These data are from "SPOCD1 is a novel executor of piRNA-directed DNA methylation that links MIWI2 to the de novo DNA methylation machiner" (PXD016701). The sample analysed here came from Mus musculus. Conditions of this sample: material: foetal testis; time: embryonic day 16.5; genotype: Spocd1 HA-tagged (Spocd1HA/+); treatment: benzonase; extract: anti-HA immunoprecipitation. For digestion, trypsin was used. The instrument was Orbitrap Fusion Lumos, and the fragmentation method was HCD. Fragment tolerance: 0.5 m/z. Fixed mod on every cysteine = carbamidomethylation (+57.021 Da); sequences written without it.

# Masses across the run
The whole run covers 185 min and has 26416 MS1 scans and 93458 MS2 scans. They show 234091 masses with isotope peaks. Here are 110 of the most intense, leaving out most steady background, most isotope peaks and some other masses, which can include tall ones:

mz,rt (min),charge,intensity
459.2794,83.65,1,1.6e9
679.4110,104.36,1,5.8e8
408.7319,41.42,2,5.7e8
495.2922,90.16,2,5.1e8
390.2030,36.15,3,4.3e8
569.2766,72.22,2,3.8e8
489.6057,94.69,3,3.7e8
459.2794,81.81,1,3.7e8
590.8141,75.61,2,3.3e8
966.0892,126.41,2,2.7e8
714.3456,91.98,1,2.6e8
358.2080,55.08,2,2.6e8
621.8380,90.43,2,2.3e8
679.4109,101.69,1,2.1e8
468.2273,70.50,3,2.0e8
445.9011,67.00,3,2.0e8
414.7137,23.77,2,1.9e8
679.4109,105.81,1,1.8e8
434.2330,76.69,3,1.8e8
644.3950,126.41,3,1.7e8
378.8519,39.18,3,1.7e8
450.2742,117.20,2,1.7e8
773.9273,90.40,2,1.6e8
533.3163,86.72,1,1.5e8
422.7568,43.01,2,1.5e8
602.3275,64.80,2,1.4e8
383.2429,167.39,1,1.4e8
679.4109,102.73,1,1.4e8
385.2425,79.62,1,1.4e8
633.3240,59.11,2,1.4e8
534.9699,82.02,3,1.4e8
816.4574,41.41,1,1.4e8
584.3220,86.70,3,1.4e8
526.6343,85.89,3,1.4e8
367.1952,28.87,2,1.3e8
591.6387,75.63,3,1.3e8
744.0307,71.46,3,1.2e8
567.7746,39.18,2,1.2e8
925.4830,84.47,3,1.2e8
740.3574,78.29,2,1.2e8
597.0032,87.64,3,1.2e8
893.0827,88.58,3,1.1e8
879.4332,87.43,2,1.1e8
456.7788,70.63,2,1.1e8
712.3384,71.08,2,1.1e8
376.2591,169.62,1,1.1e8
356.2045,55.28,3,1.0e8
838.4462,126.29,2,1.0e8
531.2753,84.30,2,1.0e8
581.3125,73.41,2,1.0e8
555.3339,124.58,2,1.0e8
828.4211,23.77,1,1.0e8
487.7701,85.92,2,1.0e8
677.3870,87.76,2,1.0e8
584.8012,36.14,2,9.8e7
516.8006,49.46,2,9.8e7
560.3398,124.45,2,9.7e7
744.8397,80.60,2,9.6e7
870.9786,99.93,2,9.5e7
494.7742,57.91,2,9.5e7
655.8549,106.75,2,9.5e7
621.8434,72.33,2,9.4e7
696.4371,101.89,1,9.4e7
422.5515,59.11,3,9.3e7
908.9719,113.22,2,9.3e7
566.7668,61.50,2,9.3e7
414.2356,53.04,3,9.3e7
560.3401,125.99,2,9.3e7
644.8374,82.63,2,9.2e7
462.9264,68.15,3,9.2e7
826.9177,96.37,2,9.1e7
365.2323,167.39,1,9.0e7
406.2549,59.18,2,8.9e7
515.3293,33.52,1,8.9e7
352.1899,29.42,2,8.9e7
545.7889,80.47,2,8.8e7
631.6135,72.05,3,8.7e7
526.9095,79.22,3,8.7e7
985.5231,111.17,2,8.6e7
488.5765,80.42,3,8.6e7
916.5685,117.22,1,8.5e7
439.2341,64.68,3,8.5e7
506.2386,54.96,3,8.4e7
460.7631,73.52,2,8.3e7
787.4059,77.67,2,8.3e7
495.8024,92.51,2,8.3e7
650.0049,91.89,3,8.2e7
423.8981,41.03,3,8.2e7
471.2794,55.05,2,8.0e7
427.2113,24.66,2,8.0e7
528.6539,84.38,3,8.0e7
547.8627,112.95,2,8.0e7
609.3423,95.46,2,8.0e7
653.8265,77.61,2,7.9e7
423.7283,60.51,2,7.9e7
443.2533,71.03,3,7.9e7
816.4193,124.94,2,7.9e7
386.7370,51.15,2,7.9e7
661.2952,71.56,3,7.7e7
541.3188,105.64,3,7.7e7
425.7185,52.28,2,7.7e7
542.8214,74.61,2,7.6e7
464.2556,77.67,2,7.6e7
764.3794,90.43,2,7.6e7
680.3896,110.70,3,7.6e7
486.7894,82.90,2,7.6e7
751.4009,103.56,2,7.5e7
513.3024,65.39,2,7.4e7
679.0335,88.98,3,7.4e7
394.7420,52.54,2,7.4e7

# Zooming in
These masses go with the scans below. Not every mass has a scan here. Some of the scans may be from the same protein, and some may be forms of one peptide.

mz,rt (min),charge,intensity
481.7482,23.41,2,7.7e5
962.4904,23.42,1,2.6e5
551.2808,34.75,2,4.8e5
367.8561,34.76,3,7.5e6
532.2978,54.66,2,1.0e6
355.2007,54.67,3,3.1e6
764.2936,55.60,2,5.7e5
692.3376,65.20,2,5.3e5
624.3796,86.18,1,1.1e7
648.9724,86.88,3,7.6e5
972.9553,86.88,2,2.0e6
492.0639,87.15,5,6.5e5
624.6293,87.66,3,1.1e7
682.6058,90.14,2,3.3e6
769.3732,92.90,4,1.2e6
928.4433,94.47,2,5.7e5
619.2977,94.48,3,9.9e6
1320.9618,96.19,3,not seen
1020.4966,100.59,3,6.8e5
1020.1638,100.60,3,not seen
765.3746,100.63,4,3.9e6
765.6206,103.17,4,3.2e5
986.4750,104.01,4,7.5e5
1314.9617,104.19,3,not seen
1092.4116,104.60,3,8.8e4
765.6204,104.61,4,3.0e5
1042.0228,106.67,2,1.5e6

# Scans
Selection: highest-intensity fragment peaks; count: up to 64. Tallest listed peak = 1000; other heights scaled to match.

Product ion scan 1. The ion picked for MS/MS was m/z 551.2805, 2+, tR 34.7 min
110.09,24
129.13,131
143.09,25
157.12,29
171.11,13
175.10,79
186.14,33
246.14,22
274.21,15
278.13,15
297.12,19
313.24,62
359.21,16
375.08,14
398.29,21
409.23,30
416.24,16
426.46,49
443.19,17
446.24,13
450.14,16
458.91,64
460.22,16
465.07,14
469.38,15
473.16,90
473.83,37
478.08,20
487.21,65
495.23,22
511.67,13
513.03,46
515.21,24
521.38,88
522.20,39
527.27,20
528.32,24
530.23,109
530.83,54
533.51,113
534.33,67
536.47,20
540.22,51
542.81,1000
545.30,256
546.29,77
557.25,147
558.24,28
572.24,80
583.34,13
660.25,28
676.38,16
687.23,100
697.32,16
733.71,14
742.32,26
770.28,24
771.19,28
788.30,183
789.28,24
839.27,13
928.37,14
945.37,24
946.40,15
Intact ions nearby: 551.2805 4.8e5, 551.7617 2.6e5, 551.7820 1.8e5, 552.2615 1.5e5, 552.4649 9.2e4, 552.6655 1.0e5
Peak labels: 129.13 (a1) | 157.12 (y1-H2O) | 175.10 (y1) | 313.24 (b2) | 473.16 (y7++) | 527.27 (y4-H2O) | 528.32 (y4-NH3) | 540.22 (b4-NH3) | 545.30 (y4) | 546.29 (y4 M+1) | 557.25 (b4) | 558.24 (b4 M+1) | 660.25 (y5) | 945.37 (y7) | 946.40 (y7 M+1)
Proposed peptides: {"RREDWPSR": "firm"}
Source protein: DNA (cytosine-5)-methyltransferase 3A (Dnmt3a, O88508)

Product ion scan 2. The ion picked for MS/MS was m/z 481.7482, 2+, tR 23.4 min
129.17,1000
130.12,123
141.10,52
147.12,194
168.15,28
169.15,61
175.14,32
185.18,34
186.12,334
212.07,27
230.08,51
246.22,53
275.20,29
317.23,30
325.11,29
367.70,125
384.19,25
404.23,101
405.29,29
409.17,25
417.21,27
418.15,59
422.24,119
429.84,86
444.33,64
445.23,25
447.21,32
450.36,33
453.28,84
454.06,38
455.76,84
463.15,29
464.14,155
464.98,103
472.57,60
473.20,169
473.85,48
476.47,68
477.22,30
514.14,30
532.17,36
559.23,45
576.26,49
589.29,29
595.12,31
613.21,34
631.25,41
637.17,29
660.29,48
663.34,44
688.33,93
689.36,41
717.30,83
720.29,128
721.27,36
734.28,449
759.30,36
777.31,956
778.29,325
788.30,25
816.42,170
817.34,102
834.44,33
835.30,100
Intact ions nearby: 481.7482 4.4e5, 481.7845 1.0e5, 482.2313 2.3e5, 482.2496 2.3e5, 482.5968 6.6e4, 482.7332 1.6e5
Peak labels: 129.17 (y1-H2O) | 147.12 (y1) | 168.15 (b2-H2O) | 169.15 (b2-NH3) | 186.12 (b2) | 246.22 (y2) | 317.23 (y3) | 404.23 (y4) | 405.29 (y4 M+1) | 453.28 (y10++) | 576.26 (y6) | 663.34 (y7) | 717.30 (b9) | 720.29 (y8) | 721.27 (y8 M+1) | 759.30 (y9-H2O) | 777.31 (y9) | 778.29 (y9 M+1) | 816.42 (b10) | 817.34 (b10 M+1)
Proposed peptides: {"GKGGSGDSAVK": "firm"}
Source protein: Eukaryotic translation initiation factor 3 subunit H (Eif3h, Q91WK2)

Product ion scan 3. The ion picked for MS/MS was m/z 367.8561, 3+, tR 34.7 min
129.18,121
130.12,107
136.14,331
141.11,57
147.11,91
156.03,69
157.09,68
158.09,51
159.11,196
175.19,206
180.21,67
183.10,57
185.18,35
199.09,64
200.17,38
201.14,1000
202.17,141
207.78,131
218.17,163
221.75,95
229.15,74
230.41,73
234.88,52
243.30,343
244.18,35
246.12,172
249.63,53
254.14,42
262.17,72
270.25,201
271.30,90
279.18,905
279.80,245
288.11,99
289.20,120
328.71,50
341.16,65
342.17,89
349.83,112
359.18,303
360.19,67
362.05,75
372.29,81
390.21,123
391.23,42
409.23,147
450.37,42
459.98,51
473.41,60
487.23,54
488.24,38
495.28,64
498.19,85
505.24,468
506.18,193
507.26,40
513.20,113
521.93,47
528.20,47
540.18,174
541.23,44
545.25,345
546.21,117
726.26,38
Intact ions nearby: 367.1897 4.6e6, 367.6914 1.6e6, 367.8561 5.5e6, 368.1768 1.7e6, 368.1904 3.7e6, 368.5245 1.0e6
The same neutral mass as scan 1, at another charge and at about the same time. Recurring here: that scan's y1, y4 and y7++.
Peak labels: 129.18 (a1) | 159.11 (imm. W) | 175.19 (y1) | 221.75 (b3++) | 262.17 (y2) | 270.25 (b4-H2O++) | 279.18 (b4++) | 341.16 (y3-H2O) | 342.17 (y3-NH3) | 359.18 (y3) | 360.19 (y3 M+1) | 372.29 (b5++) | 473.41 (y7++) | 545.25 (y4) | 546.21 (y4 M+1)
Proposed peptides: {"RREDWPSR": "firm"}
Source protein: DNA (cytosine-5)-methyltransferase 3A (Dnmt3a, O88508)

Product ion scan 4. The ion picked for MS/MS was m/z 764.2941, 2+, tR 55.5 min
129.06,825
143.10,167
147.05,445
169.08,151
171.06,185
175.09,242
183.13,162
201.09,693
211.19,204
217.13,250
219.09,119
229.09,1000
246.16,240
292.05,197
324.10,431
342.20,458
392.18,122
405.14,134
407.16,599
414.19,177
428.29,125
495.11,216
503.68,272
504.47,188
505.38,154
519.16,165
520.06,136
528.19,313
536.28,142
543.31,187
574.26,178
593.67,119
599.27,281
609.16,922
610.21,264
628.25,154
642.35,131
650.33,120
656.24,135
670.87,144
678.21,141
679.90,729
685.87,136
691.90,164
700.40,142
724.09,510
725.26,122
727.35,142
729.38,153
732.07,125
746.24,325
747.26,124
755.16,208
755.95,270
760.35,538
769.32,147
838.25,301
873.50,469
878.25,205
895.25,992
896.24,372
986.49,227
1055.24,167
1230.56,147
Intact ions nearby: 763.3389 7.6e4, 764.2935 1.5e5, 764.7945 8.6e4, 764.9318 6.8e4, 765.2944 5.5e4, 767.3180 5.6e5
Peak labels: 175.09 (y1) | 201.09 (a2) | 229.09 (b2) | 324.10 (b3-H2O) | 342.20 (b3) | 495.11 (y3) | 528.19 (y8++) | 593.67 (y9++) | 609.16 (y4) | 610.21 (y4 M+1) | 650.33 (y10++) | 724.09 (y5) | 725.26 (y5 M+1) | 755.16 (precursor-H2O++) | 838.25 (y6) | 878.25 (y7-NH3) | 895.25 (y7) | 896.24 (y7 M+1) | 1055.24 (y8)
Proposed peptides: {"EVLMCGNN(deam)NCCR": "fair", "EVLMCGNNN(deam)CCR": "speculative"}
Source protein: DNA (cytosine-5)-methyltransferase 3A (Dnmt3a, O88508)

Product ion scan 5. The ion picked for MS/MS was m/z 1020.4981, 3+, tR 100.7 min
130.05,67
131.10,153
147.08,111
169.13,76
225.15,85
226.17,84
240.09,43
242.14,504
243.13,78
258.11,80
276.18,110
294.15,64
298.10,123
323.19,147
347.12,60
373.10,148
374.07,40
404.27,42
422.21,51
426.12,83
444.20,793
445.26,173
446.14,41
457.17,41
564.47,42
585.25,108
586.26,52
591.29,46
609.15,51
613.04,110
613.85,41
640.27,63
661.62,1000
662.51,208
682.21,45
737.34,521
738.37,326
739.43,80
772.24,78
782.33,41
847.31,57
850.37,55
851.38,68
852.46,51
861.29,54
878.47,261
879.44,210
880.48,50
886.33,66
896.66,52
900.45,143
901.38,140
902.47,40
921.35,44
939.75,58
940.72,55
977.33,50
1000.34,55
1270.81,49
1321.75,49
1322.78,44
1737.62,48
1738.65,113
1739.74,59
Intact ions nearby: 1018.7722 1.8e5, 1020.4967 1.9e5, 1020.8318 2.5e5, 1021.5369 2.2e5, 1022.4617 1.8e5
Peak labels: 130.05 (y1-NH3) | 147.08 (y1) | 225.15 (b2-NH3) | 242.14 (b2) | 258.11 (y2-H2O) | 276.18 (y2) | 347.12 (y3) | 373.10 (b3) | 374.07 (b3 M+1) | 426.12 (y4-H2O) | 444.20 (y4) | 445.26 (y4 M+1) | 564.47 (y10++) | 613.04 (y11++) | 640.27 (y6) | 661.62 (y12++) | 737.34 (y7) | 900.45 (y8) | 1321.75 (y12) | 1322.78 (y12 M+1) | 1737.62 (b14)
Proposed peptides: {"LQMFFANNHDQEFDPPKVYPPVPAEK with an M+1 precursor": "firm"}
Source protein: DNA (cytosine-5)-methyltransferase 3A (Dnmt3a, O88508)

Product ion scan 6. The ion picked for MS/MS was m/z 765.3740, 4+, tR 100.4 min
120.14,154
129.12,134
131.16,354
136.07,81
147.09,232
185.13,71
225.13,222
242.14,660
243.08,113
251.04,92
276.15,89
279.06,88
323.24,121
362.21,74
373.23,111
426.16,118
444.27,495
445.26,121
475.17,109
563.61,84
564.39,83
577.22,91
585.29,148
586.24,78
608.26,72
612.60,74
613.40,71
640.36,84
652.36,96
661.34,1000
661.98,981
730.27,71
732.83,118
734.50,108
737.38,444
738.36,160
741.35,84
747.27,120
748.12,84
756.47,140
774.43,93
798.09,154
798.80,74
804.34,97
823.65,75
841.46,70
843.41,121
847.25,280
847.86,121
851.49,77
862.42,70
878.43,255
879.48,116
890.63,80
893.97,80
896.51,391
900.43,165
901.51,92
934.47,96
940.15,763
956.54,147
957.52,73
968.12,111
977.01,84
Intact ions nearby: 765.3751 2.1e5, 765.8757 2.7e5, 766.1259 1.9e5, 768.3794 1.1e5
Peak labels: 120.14 (imm. F) | 129.12 (y1-H2O) | 136.07 (imm. Y) | 147.09 (y1) | 225.13 (b2-NH3) | 242.14 (b2) | 276.15 (y2) | 373.23 (b3) | 444.27 (y4) | 445.26 (y4 M+1) | 640.36 (y6) | 661.34 (y12++) | 737.38 (y7) | 896.51 (y23+++) | 900.43 (y8) | 901.51 (y8 M+1) | 940.15 (y24+++)
Proposed peptides: {"LQMFFANNHDQEFDPPKVYPPVPAEK": "firm"}
Source protein: DNA (cytosine-5)-methyltransferase 3A (Dnmt3a, O88508)

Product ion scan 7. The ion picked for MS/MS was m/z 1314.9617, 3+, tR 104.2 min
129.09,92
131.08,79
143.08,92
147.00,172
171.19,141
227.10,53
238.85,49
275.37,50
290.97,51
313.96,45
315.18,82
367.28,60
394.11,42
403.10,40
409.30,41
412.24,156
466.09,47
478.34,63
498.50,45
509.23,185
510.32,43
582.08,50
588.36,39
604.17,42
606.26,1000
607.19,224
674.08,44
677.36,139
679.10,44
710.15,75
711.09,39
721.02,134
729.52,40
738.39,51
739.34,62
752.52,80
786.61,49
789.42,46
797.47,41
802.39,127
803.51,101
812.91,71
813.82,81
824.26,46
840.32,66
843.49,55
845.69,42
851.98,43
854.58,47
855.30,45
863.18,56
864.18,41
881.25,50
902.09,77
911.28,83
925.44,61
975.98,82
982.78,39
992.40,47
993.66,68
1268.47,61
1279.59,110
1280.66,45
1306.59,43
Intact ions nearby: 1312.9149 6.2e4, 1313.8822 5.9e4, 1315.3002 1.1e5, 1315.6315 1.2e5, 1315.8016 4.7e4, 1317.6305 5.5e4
Peak labels: 129.09 (y1-H2O) | 143.08 (a2) | 147.00 (y1) | 171.19 (b2) | 315.18 (y3) | 412.24 (y4) | 509.23 (y5) | 510.32 (y5 M+1) | 588.36 (y6-H2O) | 606.26 (y6) | 607.19 (y6 M+1) | 677.36 (y7) | 840.32 (y8) | 881.25 (b8) | 911.28 (y9) | 992.40 (b9-NH3) | 1279.59 (y13)
Proposed peptides: {"GLEPPEEEKNPYKEVYTDMWVEPEAAAYAPPPPAK": "good"}
Source protein: DNA (cytosine-5)-methyltransferase 3A (Dnmt3a, O88508)

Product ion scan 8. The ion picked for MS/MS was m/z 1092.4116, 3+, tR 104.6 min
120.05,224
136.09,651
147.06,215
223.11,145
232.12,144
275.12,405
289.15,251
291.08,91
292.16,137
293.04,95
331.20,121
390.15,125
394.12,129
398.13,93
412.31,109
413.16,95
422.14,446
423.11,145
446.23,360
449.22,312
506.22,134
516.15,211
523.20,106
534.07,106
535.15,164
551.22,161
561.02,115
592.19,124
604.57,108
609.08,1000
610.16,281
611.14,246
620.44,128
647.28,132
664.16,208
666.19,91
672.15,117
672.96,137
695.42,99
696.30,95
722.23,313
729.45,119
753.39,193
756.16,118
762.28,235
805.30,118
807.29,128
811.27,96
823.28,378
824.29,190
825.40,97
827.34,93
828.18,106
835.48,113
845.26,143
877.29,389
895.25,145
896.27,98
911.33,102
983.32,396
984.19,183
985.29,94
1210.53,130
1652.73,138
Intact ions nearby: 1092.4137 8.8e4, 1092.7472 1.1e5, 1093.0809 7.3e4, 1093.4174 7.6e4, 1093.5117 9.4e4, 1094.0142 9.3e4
Peak labels: 120.05 (imm. F) | 136.09 (imm. Y) | 232.12 (y2) | 275.12 (b2) | 289.15 (y3) | 394.12 (a3) | 412.31 (y7++) | 422.14 (b3) | 423.11 (b3 M+1) | 449.22 (y4) | 535.15 (b4) | 592.19 (y5-NH3) | 609.08 (y5) | 610.16 (y5 M+1) | 647.28 (b5-NH3) | 664.16 (b5) | 722.23 (y6) | 805.30 (y7-H2O) | 807.29 (b6-NH3) | 823.28 (y7) | 877.29 (b7-H2O) | 895.25 (b7) | 896.27 (b7 M+1) | 983.32 (y8) | 984.19 (y8 M+1)
Proposed peptides: {"NCFLECAYQYDDDGYQSYCTICCGGR": "firm"}
Source protein: DNA (cytosine-5)-methyltransferase 3A (Dnmt3a, O88508)

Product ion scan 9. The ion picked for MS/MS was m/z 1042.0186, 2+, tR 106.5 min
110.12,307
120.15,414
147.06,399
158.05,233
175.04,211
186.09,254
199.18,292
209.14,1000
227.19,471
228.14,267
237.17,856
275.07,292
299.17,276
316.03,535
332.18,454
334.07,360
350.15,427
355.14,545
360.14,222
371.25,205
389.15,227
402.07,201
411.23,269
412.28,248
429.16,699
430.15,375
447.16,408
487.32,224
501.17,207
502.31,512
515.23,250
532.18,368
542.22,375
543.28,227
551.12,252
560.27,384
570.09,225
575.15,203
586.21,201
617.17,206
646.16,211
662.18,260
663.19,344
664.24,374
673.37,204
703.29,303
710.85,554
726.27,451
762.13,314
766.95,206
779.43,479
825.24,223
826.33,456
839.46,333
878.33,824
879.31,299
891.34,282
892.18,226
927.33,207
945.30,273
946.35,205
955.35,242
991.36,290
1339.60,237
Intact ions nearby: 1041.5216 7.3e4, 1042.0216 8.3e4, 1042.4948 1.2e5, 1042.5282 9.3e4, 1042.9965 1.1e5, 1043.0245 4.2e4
Peak labels: 147.06 (y1) | 316.03 (b3-H2O) | 334.07 (b3) | 429.16 (b4-H2O) | 447.16 (b4) | 542.22 (b5-H2O) | 560.27 (b5) | 646.16 (y5-NH3) | 663.19 (y5) | 673.37 (b6) | 726.27 (b7-H2O) | 826.33 (y6) | 927.33 (y7) | 1339.60 (y11)
Proposed peptides: {"MDSLLIAGQINTYCQN(deam)IK": "tentative", "MDSLLIAGQINTYCQ(deam)NIK": "speculative", "MDSLLIAGQINTYCQNIK with an M+1 precursor": "speculative", "MDSLLIAGQIN(deam)TYCQNIK": "speculative"}
Source protein: Eukaryotic translation initiation factor 3 subunit H (Eif3h, Q91WK2)

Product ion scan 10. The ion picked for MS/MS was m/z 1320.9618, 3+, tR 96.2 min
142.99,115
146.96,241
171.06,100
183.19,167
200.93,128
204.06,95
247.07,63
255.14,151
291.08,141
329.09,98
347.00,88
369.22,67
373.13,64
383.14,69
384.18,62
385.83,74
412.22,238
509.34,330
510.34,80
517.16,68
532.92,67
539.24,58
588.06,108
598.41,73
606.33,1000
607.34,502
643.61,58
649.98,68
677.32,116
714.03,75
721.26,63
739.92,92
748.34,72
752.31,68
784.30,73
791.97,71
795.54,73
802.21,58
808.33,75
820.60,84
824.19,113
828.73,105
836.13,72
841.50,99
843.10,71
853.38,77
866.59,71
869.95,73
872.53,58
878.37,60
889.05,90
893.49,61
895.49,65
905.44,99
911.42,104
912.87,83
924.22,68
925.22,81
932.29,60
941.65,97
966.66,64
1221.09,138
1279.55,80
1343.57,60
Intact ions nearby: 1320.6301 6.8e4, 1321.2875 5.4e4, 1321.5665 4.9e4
Peak labels: 142.99 (a2) | 146.96 (y1) | 171.06 (b2) | 255.14 (y5++) | 412.22 (y4) | 509.34 (y5) | 510.34 (y5 M+1) | 606.33 (y6) | 607.34 (y6 M+1) | 677.32 (y7) | 752.31 (b7) | 893.49 (y9-H2O) | 911.42 (y9)
Proposed peptides: {"GLEPPEEEKNPYKEVYTDM(ox)WVEPEAAAYAPPPPAK with an M+2 precursor": "tentative", "GLEPPEEEKNP(ox)YKEVYTDMWVEPEAAAYAPPPPAK with an M+2 precursor": "speculative", "GLEP(ox)PEEEKNPYKEVYTDMWVEPEAAAYAPPPPAK with an M+2 precursor": "speculative", "GLEPP(ox)EEEKNPYKEVYTDMWVEPEAAAYAPPPPAK with an M+2 precursor": "speculative"}
Source protein: DNA (cytosine-5)-methyltransferase 3A (Dnmt3a, O88508)

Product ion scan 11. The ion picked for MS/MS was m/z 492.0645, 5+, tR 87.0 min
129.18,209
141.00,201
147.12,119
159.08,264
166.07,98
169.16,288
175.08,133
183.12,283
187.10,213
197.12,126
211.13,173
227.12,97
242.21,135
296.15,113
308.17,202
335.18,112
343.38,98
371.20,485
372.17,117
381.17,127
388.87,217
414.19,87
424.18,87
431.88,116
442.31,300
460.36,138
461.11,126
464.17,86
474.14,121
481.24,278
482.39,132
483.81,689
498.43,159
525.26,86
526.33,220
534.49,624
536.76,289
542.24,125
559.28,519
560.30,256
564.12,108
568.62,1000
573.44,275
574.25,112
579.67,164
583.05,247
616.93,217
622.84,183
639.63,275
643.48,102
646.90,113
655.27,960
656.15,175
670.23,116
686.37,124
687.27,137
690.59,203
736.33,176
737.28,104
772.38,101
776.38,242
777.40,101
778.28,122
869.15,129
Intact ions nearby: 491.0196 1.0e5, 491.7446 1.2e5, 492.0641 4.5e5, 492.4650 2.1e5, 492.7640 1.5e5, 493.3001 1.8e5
Peak labels: 159.08 (a2) | 169.16 (b2-H2O) | 175.08 (y1) | 187.10 (b2) | 343.38 (y3) | 381.17 (b4) | 414.19 (y4) | 542.24 (y5) | 583.05 (b11++ or y10++) | 646.90 (y11++ or b12++) | 655.27 (y17+++) | 690.59 (y12++) | 776.38 (y7) | 777.40 (y7 M+1) | 869.15 (y15++)
Proposed peptides: {"GEPPLPEEDLSKLFKPHQAPAR": "firm"}
Source protein: Eukaryotic translation initiation factor 3 subunit H (Eif3h, Q91WK2)

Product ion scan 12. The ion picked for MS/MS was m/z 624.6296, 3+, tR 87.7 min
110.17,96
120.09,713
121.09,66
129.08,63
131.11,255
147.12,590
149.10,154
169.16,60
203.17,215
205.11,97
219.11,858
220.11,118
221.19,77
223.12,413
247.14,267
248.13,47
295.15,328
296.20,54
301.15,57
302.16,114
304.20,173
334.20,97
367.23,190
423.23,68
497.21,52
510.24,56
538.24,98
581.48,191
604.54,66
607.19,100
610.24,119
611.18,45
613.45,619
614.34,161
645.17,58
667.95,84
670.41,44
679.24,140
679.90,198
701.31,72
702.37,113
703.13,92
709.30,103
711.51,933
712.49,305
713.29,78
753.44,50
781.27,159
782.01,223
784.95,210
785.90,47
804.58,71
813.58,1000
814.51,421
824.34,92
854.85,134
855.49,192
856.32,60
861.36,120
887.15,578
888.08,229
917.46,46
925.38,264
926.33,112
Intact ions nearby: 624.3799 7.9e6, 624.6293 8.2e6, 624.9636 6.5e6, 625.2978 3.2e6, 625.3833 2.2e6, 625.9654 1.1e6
Peak labels: 110.17 (imm. H) | 120.09 (imm. F) | 205.11 (y3++) | 219.11 (a2) | 247.14 (b2) | 304.20 (b3) | 423.23 (a4) | 610.24 (y5) | 611.18 (y5 M+1) | 613.45 (y10++) | 709.30 (y6) | 711.51 (y12++) | 784.95 (y13++) | 813.58 (y14++) | 824.34 (y7) | 887.15 (y15++) | 925.38 (y8) | 926.33 (y8 M+1)
Proposed peptides: {"VFGFPVHYTDVSNM(ox)SR": "firm"}
Source protein: DNA (cytosine-5)-methyltransferase 3A (Dnmt3a, O88508)

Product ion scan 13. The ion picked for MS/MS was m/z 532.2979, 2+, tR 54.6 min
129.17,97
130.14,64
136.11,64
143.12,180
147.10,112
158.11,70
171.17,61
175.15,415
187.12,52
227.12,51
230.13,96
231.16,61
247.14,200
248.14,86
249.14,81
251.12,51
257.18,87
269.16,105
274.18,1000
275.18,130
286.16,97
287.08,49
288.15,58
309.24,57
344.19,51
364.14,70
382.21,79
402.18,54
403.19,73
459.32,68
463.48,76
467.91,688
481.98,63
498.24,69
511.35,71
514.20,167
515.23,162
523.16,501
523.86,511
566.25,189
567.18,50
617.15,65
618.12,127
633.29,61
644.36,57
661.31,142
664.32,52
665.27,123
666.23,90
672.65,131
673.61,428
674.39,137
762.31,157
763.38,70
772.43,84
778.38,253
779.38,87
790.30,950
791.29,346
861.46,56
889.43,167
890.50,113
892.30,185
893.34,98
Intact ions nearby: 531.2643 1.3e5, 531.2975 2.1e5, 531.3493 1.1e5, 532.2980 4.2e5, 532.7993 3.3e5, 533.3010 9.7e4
Peak labels: 136.11 (imm. Y) | 158.11 (y1-NH3) | 175.15 (y1) | 257.18 (y2-NH3) | 269.16 (b2-NH3) | 274.18 (y2) | 286.16 (b2) | 382.21 (b3-NH3) | 403.19 (y3) | 467.91 (y7++) | 498.24 (b4) | 523.16 (precursor-H2O++) | 566.25 (y4) | 567.18 (y4 M+1) | 633.29 (a5) | 644.36 (b5-NH3) | 661.31 (b5) | 665.27 (y5) | 772.43 (b6-H2O) | 778.38 (y6) | 779.38 (y6 M+1) | 790.30 (b6) | 791.29 (b6 M+1) | 861.46 (a7) | 889.43 (b7) | 890.50 (b7 M+1)
Proposed peptides: {"ERLVYEVR": "firm"}
Source protein: DNA (cytosine-5)-methyltransferase 3A (Dnmt3a, O88508)

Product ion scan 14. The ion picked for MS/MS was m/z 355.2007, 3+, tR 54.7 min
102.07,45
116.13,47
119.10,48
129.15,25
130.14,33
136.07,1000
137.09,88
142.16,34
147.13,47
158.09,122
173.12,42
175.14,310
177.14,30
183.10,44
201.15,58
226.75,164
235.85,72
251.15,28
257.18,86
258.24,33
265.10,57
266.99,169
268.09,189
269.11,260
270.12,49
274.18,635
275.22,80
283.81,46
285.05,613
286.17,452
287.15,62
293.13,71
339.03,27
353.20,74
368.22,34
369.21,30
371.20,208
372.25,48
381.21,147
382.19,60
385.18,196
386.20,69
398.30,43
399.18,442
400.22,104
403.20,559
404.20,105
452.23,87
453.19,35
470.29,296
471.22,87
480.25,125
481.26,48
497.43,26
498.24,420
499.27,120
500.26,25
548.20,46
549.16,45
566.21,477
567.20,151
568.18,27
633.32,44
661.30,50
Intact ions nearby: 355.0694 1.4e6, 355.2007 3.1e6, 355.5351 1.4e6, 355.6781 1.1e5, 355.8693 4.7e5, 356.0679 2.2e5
Same neutral mass as scan 13, in a different charge state and at about the same time. The peaks in common include that scan's b4, b5, y1, y2, y3 and y4.
Peak labels: 102.07 (a1) | 136.07 (imm. Y) | 158.09 (y1-NH3) | 175.14 (y1) | 257.18 (y2-NH3) | 268.09 (b2-H2O) | 269.11 (b2-NH3) | 274.18 (y2) | 283.81 (y4++) | 371.20 (a3) | 385.18 (y3-H2O) | 399.18 (b3) | 400.22 (b3 M+1) | 403.20 (y3) | 404.20 (y3 M+1) | 480.25 (b4-H2O) | 498.24 (b4) | 499.27 (b4 M+1) | 566.21 (y4) | 567.20 (y4 M+1) | 661.30 (b5)
Proposed peptides: {"ERLVYEVR": "firm"}
Source protein: DNA (cytosine-5)-methyltransferase 3A (Dnmt3a, O88508)

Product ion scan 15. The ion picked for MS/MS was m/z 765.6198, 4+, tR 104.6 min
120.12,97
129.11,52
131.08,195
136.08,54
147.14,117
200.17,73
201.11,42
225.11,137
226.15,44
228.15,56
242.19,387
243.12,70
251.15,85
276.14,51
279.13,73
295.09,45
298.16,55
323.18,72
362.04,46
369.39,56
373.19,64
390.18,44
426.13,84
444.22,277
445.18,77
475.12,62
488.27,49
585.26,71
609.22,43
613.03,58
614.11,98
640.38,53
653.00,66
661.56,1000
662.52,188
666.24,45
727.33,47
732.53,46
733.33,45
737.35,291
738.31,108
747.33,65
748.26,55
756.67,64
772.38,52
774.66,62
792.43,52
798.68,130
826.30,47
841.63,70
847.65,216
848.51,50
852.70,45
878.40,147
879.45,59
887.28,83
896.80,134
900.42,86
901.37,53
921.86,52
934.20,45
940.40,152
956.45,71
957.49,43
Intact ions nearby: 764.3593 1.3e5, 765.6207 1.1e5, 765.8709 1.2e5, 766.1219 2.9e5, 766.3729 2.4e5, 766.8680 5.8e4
Peak labels: 120.12 (imm. F) | 129.11 (y1-H2O) | 136.08 (imm. Y) | 147.14 (y1) | 225.11 (b2-NH3) | 242.19 (b2) | 276.14 (y2) | 373.19 (b3) | 426.13 (y4-H2O) | 444.22 (y4) | 445.18 (y4 M+1) | 640.38 (y6) | 661.56 (y12++) | 737.35 (y7) | 798.68 (y21+++) | 847.65 (y22+++) | 900.42 (y8) | 901.37 (y8 M+1) | 940.40 (y24+++)
Proposed peptides: {"LQMFFANN(deam)HDQEFDPPKVYPPVPAEK": "tentative", "LQMFFAN(deam)NHDQEFDPPKVYPPVPAEK": "speculative", "LQMFFANNHDQ(deam)EFDPPKVYPPVPAEK": "speculative"}
Source protein: DNA (cytosine-5)-methyltransferase 3A (Dnmt3a, O88508)

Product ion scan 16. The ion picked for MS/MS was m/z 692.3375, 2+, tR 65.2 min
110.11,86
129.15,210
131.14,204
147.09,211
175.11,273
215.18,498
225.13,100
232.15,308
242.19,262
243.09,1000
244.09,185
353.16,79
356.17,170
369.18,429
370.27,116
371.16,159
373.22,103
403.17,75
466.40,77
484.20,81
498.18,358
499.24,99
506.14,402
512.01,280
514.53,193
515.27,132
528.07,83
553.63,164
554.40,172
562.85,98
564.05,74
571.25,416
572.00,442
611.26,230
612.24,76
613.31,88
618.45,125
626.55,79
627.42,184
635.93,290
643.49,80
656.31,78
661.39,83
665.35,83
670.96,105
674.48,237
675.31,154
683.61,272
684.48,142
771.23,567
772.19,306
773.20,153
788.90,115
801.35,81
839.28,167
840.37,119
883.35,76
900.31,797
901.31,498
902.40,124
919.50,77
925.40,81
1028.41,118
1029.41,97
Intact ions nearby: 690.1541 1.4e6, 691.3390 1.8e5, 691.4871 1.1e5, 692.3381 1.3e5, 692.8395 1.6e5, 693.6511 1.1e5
Peak labels: 110.11 (imm. H) | 175.11 (y1) | 215.18 (a2) | 225.13 (b2-H2O) | 232.15 (y2) | 243.09 (b2) | 356.17 (b3) | 369.18 (y3) | 370.27 (y3 M+1) | 466.40 (b4-H2O) | 484.20 (b4) | 498.18 (y4) | 499.24 (y4 M+1) | 571.25 (y9++) | 611.26 (y5) | 612.24 (y5 M+1) | 613.31 (b5) | 635.93 (y10++) | 771.23 (y6) | 772.19 (y6 M+1) | 883.35 (y7-NH3) | 900.31 (y7) | 901.31 (y7 M+1) | 1028.41 (y8) | 1029.41 (y8 M+1)
Proposed peptides: {"LELQECLEHGR": "firm"}
Source protein: DNA (cytosine-5)-methyltransferase 3A (Dnmt3a, O88508)

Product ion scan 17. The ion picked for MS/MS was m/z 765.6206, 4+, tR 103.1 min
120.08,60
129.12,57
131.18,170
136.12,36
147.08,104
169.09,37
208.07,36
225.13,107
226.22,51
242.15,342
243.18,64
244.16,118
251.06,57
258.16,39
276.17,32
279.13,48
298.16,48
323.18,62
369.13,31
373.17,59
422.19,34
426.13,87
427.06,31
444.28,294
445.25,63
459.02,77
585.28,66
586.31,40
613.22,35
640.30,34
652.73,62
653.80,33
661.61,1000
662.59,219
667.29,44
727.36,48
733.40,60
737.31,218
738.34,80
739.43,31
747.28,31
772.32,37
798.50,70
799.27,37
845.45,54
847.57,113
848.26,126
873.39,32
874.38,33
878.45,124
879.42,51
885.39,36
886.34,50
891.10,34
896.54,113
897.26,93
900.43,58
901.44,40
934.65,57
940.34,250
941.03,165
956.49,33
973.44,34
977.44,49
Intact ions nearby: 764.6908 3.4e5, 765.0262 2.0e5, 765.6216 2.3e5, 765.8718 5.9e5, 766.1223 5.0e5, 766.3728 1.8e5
Peak labels: 120.08 (imm. F) | 129.12 (y1-H2O) | 136.12 (imm. Y) | 147.08 (y1) | 225.13 (b2-NH3) | 242.15 (b2) | 258.16 (y2-H2O) | 276.17 (y2) | 373.17 (b3) | 426.13 (y4-H2O) | 427.06 (y4-H2O M+1) | 444.28 (y4) | 445.25 (y4 M+1) | 640.30 (y6) | 661.61 (y12++) | 667.29 (b5) | 737.31 (y7) | 847.57 (y22+++) | 896.54 (y23+++) | 900.43 (y8) | 901.44 (y8 M+1) | 940.34 (y24+++)
Proposed peptides: {"LQMFFAN(deam)NHDQEFDPPKVYPPVPAEK": "tentative", "LQMFFANN(deam)HDQEFDPPKVYPPVPAEK": "tentative", "LQMFFANNHDQ(deam)EFDPPKVYPPVPAEK": "speculative"}
Source protein: DNA (cytosine-5)-methyltransferase 3A (Dnmt3a, O88508)

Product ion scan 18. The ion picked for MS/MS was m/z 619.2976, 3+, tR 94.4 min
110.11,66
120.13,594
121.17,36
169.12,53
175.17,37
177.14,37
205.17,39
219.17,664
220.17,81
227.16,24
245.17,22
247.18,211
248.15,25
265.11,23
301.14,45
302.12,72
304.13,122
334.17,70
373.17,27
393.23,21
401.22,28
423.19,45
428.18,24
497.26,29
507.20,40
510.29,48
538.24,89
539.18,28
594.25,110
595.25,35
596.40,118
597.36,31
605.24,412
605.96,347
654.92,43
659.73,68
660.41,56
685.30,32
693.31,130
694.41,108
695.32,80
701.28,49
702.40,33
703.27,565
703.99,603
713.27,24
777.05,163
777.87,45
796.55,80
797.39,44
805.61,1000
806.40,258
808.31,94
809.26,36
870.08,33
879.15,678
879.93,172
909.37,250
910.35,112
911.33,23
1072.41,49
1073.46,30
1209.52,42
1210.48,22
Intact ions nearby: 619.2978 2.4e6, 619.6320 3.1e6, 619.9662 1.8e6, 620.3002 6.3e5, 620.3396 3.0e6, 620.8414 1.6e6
Relative to scan 12, the neutral mass is about 16.00 Da lighter. Recurring here: scan 12's b2 and b3. Shifted by that mass, divided by the ion's charge: scan 12's y5 to 594.25, y6 to 693.31, y7 to 808.31, y8 to 909.37, y10++ to 605.24.
Peak labels: 110.11 (imm. H) | 120.13 (imm. F) | 175.17 (y1) | 219.17 (a2) | 247.18 (b2) | 304.13 (b3) | 393.23 (y3) | 423.19 (a4) | 507.20 (y4) | 594.25 (y5) | 595.25 (y5 M+1) | 596.40 (y10-H2O++) | 605.24 (y10++) | 654.92 (y11++) | 693.31 (y6) | 703.27 (y12++) | 777.05 (y13++) | 805.61 (y14++) | 808.31 (y7) | 809.26 (y7 M+1) | 879.15 (y15++) | 909.37 (y8) | 910.35 (y8 M+1) | 1072.41 (y9) | 1073.46 (y9 M+1) | 1209.52 (y10) | 1210.48 (y10 M+1)
Proposed peptides: {"VFGFPVHYTDVSNMSR": "firm"}
Source protein: DNA (cytosine-5)-methyltransferase 3A (Dnmt3a, O88508)

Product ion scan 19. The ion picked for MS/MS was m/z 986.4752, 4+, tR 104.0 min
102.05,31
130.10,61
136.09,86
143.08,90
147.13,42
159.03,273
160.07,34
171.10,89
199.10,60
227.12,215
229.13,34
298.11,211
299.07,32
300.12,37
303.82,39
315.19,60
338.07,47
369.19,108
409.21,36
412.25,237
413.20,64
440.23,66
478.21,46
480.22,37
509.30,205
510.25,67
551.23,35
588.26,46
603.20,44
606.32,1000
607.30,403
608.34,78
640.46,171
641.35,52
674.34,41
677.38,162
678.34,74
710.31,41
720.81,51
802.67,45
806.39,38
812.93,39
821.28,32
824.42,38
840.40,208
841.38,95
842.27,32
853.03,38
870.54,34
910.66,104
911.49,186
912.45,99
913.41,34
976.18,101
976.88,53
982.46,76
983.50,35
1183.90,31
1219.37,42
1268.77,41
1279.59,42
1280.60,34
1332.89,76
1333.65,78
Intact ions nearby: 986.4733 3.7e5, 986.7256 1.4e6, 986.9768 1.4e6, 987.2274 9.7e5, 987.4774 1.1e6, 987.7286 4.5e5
Same neutral mass as scan 7, at another charge and at about the same time. The peaks in common include that scan's y3, y4, y5, y6, y7, y8, y9 and y13.
Peak labels: 130.10 (y1-NH3) | 136.09 (imm. Y) | 143.08 (a2) | 147.13 (y1) | 159.03 (imm. W) | 171.10 (b2) | 298.11 (y3-NH3) | 300.12 (b3) | 303.82 (y6++) | 315.19 (y3) | 369.19 (a4) | 412.25 (y4) | 413.20 (y4 M+1) | 509.30 (y5) | 510.25 (y5 M+1) | 606.32 (y6) | 607.30 (y6 M+1) | 640.46 (y13++) | 677.38 (y7) | 678.34 (y7 M+1) | 840.40 (y8) | 841.38 (y8 M+1) | 870.54 (b15++) | 911.49 (y9) | 912.45 (y9 M+1) | 982.46 (y10) | 983.50 (y10 M+1) | 1279.59 (y13)
Proposed peptides: {"GLEPPEEEKNPYKEVYTDMWVEPEAAAYAPPPPAK": "firm"}
Source protein: DNA (cytosine-5)-methyltransferase 3A (Dnmt3a, O88508)

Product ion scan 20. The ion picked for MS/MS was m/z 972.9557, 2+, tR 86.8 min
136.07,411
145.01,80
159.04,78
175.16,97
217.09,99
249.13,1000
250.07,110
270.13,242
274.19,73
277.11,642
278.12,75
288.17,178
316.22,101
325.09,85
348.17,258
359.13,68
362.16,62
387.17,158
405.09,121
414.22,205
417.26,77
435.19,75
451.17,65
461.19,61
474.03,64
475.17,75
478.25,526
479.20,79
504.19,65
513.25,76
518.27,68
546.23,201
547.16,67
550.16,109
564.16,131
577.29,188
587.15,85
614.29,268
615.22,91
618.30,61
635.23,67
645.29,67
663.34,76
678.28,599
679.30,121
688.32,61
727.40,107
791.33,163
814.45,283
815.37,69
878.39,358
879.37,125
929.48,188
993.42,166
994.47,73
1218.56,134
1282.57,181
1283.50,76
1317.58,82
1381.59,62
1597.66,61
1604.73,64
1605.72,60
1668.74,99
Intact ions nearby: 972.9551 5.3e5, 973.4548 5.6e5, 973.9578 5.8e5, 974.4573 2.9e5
Peak labels: 175.16 (y1) | 249.13 (a2) | 274.19 (y2) | 277.11 (b2) | 348.17 (b3) | 417.26 (b4-H2O) | 435.19 (b4) | 461.19 (y4-NH3) | 478.25 (y4) | 479.20 (y4 M+1) | 546.23 (b5-H2O) | 564.16 (b5) | 577.29 (y5) | 635.23 (a6) | 645.29 (b6-H2O) | 663.34 (b6) | 678.28 (y6) | 679.30 (y6 M+1) | 791.33 (y7) | 878.39 (y8) | 879.37 (y8 M+1) | 993.42 (y9) | 994.47 (y9 M+1) | 1282.57 (y11) | 1283.50 (y11 M+1) | 1381.59 (y12) | 1597.66 (y14) | 1668.74 (y15)
Proposed peptides: {"YIASEVCEDSITVGM(ox)VR": "firm"}
Source protein: DNA (cytosine-5)-methyltransferase 3A (Dnmt3a, O88508)

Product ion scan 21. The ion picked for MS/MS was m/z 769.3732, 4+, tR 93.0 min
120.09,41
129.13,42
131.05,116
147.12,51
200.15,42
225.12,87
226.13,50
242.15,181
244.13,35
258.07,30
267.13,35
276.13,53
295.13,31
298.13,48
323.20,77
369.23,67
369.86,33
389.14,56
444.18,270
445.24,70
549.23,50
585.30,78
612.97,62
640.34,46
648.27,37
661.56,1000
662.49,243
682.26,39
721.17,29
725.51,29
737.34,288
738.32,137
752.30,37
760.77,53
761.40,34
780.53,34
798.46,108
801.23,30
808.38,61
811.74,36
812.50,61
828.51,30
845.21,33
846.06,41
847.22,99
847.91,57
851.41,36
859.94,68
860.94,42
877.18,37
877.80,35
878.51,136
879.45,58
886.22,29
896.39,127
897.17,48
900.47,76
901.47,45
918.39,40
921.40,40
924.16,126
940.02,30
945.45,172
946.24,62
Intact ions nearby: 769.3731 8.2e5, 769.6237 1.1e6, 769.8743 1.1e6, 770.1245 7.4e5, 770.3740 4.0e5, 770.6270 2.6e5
Relative to scan 6, the neutral mass is about 16.00 Da heavier. Recurring here: scan 6's y1, y2, y4, y6, y7, y8, y12++ and y23+++. Moved by the same mass, divided by the ion's charge: that scan's b3 to 389.14, y24+++ to 945.45.
Peak labels: 120.09 (imm. F) | 147.12 (y1) | 225.12 (b2-NH3) | 242.15 (b2) | 258.07 (y2-H2O) | 276.13 (y2) | 389.14 (b3) | 444.18 (y4) | 445.24 (y4 M+1) | 640.34 (y6) | 661.56 (y12++) | 737.34 (y7) | 738.32 (y7 M+1) | 798.46 (y21+++) | 847.22 (y22+++) | 896.39 (y23+++) | 900.47 (y8) | 901.47 (y8 M+1) | 945.45 (y24+++)
Proposed peptides: {"LQM(ox)FFANNHDQEFDPPKVYPPVPAEK": "firm"}
Source protein: DNA (cytosine-5)-methyltransferase 3A (Dnmt3a, O88508)

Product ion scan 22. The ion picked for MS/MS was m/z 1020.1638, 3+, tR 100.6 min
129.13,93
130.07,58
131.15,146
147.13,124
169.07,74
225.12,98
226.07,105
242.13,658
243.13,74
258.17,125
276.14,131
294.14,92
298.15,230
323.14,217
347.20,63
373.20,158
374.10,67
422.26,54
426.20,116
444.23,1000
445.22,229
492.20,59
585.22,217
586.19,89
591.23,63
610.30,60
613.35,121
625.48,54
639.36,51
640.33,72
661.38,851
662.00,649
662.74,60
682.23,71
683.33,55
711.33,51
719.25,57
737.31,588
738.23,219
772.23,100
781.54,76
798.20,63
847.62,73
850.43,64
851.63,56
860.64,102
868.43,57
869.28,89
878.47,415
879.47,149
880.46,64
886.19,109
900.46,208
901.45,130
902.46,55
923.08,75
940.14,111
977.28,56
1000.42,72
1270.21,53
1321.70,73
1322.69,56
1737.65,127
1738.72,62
The same neutral mass as scan 6, in a different charge state and at about the same time. Shared peaks include that scan's y1, y2, y4, y6, y7, y8, y12++ and y24+++.
Peak labels: 129.13 (y1-H2O) | 147.13 (y1) | 225.12 (b2-NH3) | 242.13 (b2) | 258.17 (y2-H2O) | 276.14 (y2) | 347.20 (y3) | 373.20 (b3) | 426.20 (y4-H2O) | 444.23 (y4) | 445.22 (y4 M+1) | 492.20 (a4) | 613.35 (y11++) | 639.36 (a5) | 640.33 (y6) | 661.38 (y12++) | 737.31 (y7) | 738.23 (y7 M+1) | 798.20 (y21+++) | 860.64 (b14-H2O++) | 869.28 (b14++) | 900.46 (y8) | 901.45 (y8 M+1) | 940.14 (y24+++) | 1270.21 (y22++) | 1321.70 (y12) | 1322.69 (y12 M+1) | 1737.65 (b14) | 1738.72 (b14 M+1)
Proposed peptides: {"LQMFFANNHDQEFDPPKVYPPVPAEK": "firm"}
Source protein: DNA (cytosine-5)-methyltransferase 3A (Dnmt3a, O88508)

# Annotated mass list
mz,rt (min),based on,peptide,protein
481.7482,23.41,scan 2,GKGGSGDSAVK,Eif3h
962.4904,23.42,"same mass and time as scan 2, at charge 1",GKGGSGDSAVK,Eif3h
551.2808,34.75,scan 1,RREDWPSR,Dnmt3a
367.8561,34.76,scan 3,RREDWPSR,Dnmt3a
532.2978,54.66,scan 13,ERLVYEVR,Dnmt3a
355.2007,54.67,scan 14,ERLVYEVR,Dnmt3a
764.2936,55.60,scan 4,EVLMCGNN(deam)NCCR (site uncertain),Dnmt3a
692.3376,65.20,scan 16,LELQECLEHGR,Dnmt3a
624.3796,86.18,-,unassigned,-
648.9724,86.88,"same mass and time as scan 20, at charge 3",YIASEVCEDSITVGM(ox)VR,Dnmt3a
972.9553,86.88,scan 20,YIASEVCEDSITVGM(ox)VR,Dnmt3a
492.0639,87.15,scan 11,GEPPLPEEDLSKLFKPHQAPAR,Eif3h
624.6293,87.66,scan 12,VFGFPVHYTDVSNM(ox)SR,Dnmt3a
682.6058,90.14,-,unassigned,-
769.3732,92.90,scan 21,LQM(ox)FFANNHDQEFDPPKVYPPVPAEK,Dnmt3a
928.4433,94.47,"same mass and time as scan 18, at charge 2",VFGFPVHYTDVSNMSR,Dnmt3a
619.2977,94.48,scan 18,VFGFPVHYTDVSNMSR,Dnmt3a
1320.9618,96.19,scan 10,GLEPPEEEKNPYKEVYTDM(ox)WVEPEAAAYAPPPPAK with an M+2 precursor (site uncertain),Dnmt3a
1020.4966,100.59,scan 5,LQMFFANNHDQEFDPPKVYPPVPAEK with an M+1 precursor,Dnmt3a
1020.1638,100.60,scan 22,LQMFFANNHDQEFDPPKVYPPVPAEK,Dnmt3a
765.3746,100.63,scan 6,LQMFFANNHDQEFDPPKVYPPVPAEK,Dnmt3a
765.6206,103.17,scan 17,LQMFFAN(deam)NHDQEFDPPKVYPPVPAEK (site uncertain),Dnmt3a
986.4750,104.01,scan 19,GLEPPEEEKNPYKEVYTDMWVEPEAAAYAPPPPAK,Dnmt3a
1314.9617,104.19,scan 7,GLEPPEEEKNPYKEVYTDMWVEPEAAAYAPPPPAK,Dnmt3a
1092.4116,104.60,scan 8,NCFLECAYQYDDDGYQSYCTICCGGR,Dnmt3a
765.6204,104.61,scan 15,LQMFFANN(deam)HDQEFDPPKVYPPVPAEK (site uncertain),Dnmt3a
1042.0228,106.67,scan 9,MDSLLIAGQINTYCQN(deam)IK (modification uncertain),Eif3h

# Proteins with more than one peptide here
- Scans 1, 3, 4, 5, 6, 7, 8, 10, 12, 13, 14, 15, 16, 17, 18, 19, 20, 21 and 22: 9 peptides of DNA (cytosine-5)-methyltransferase 3A (Dnmt3a, O88508). These scans cover residues 417-451, 473-480, 515-552, 593-626, 656-672, 809-819 and 863-878 of its 908 residues.
- Scans 2, 9 and 11: 3 peptides of Eukaryotic translation initiation factor 3 subunit H (Eif3h, Q91WK2). These scans cover residues 27-37 and 292-331 of its 352 residues.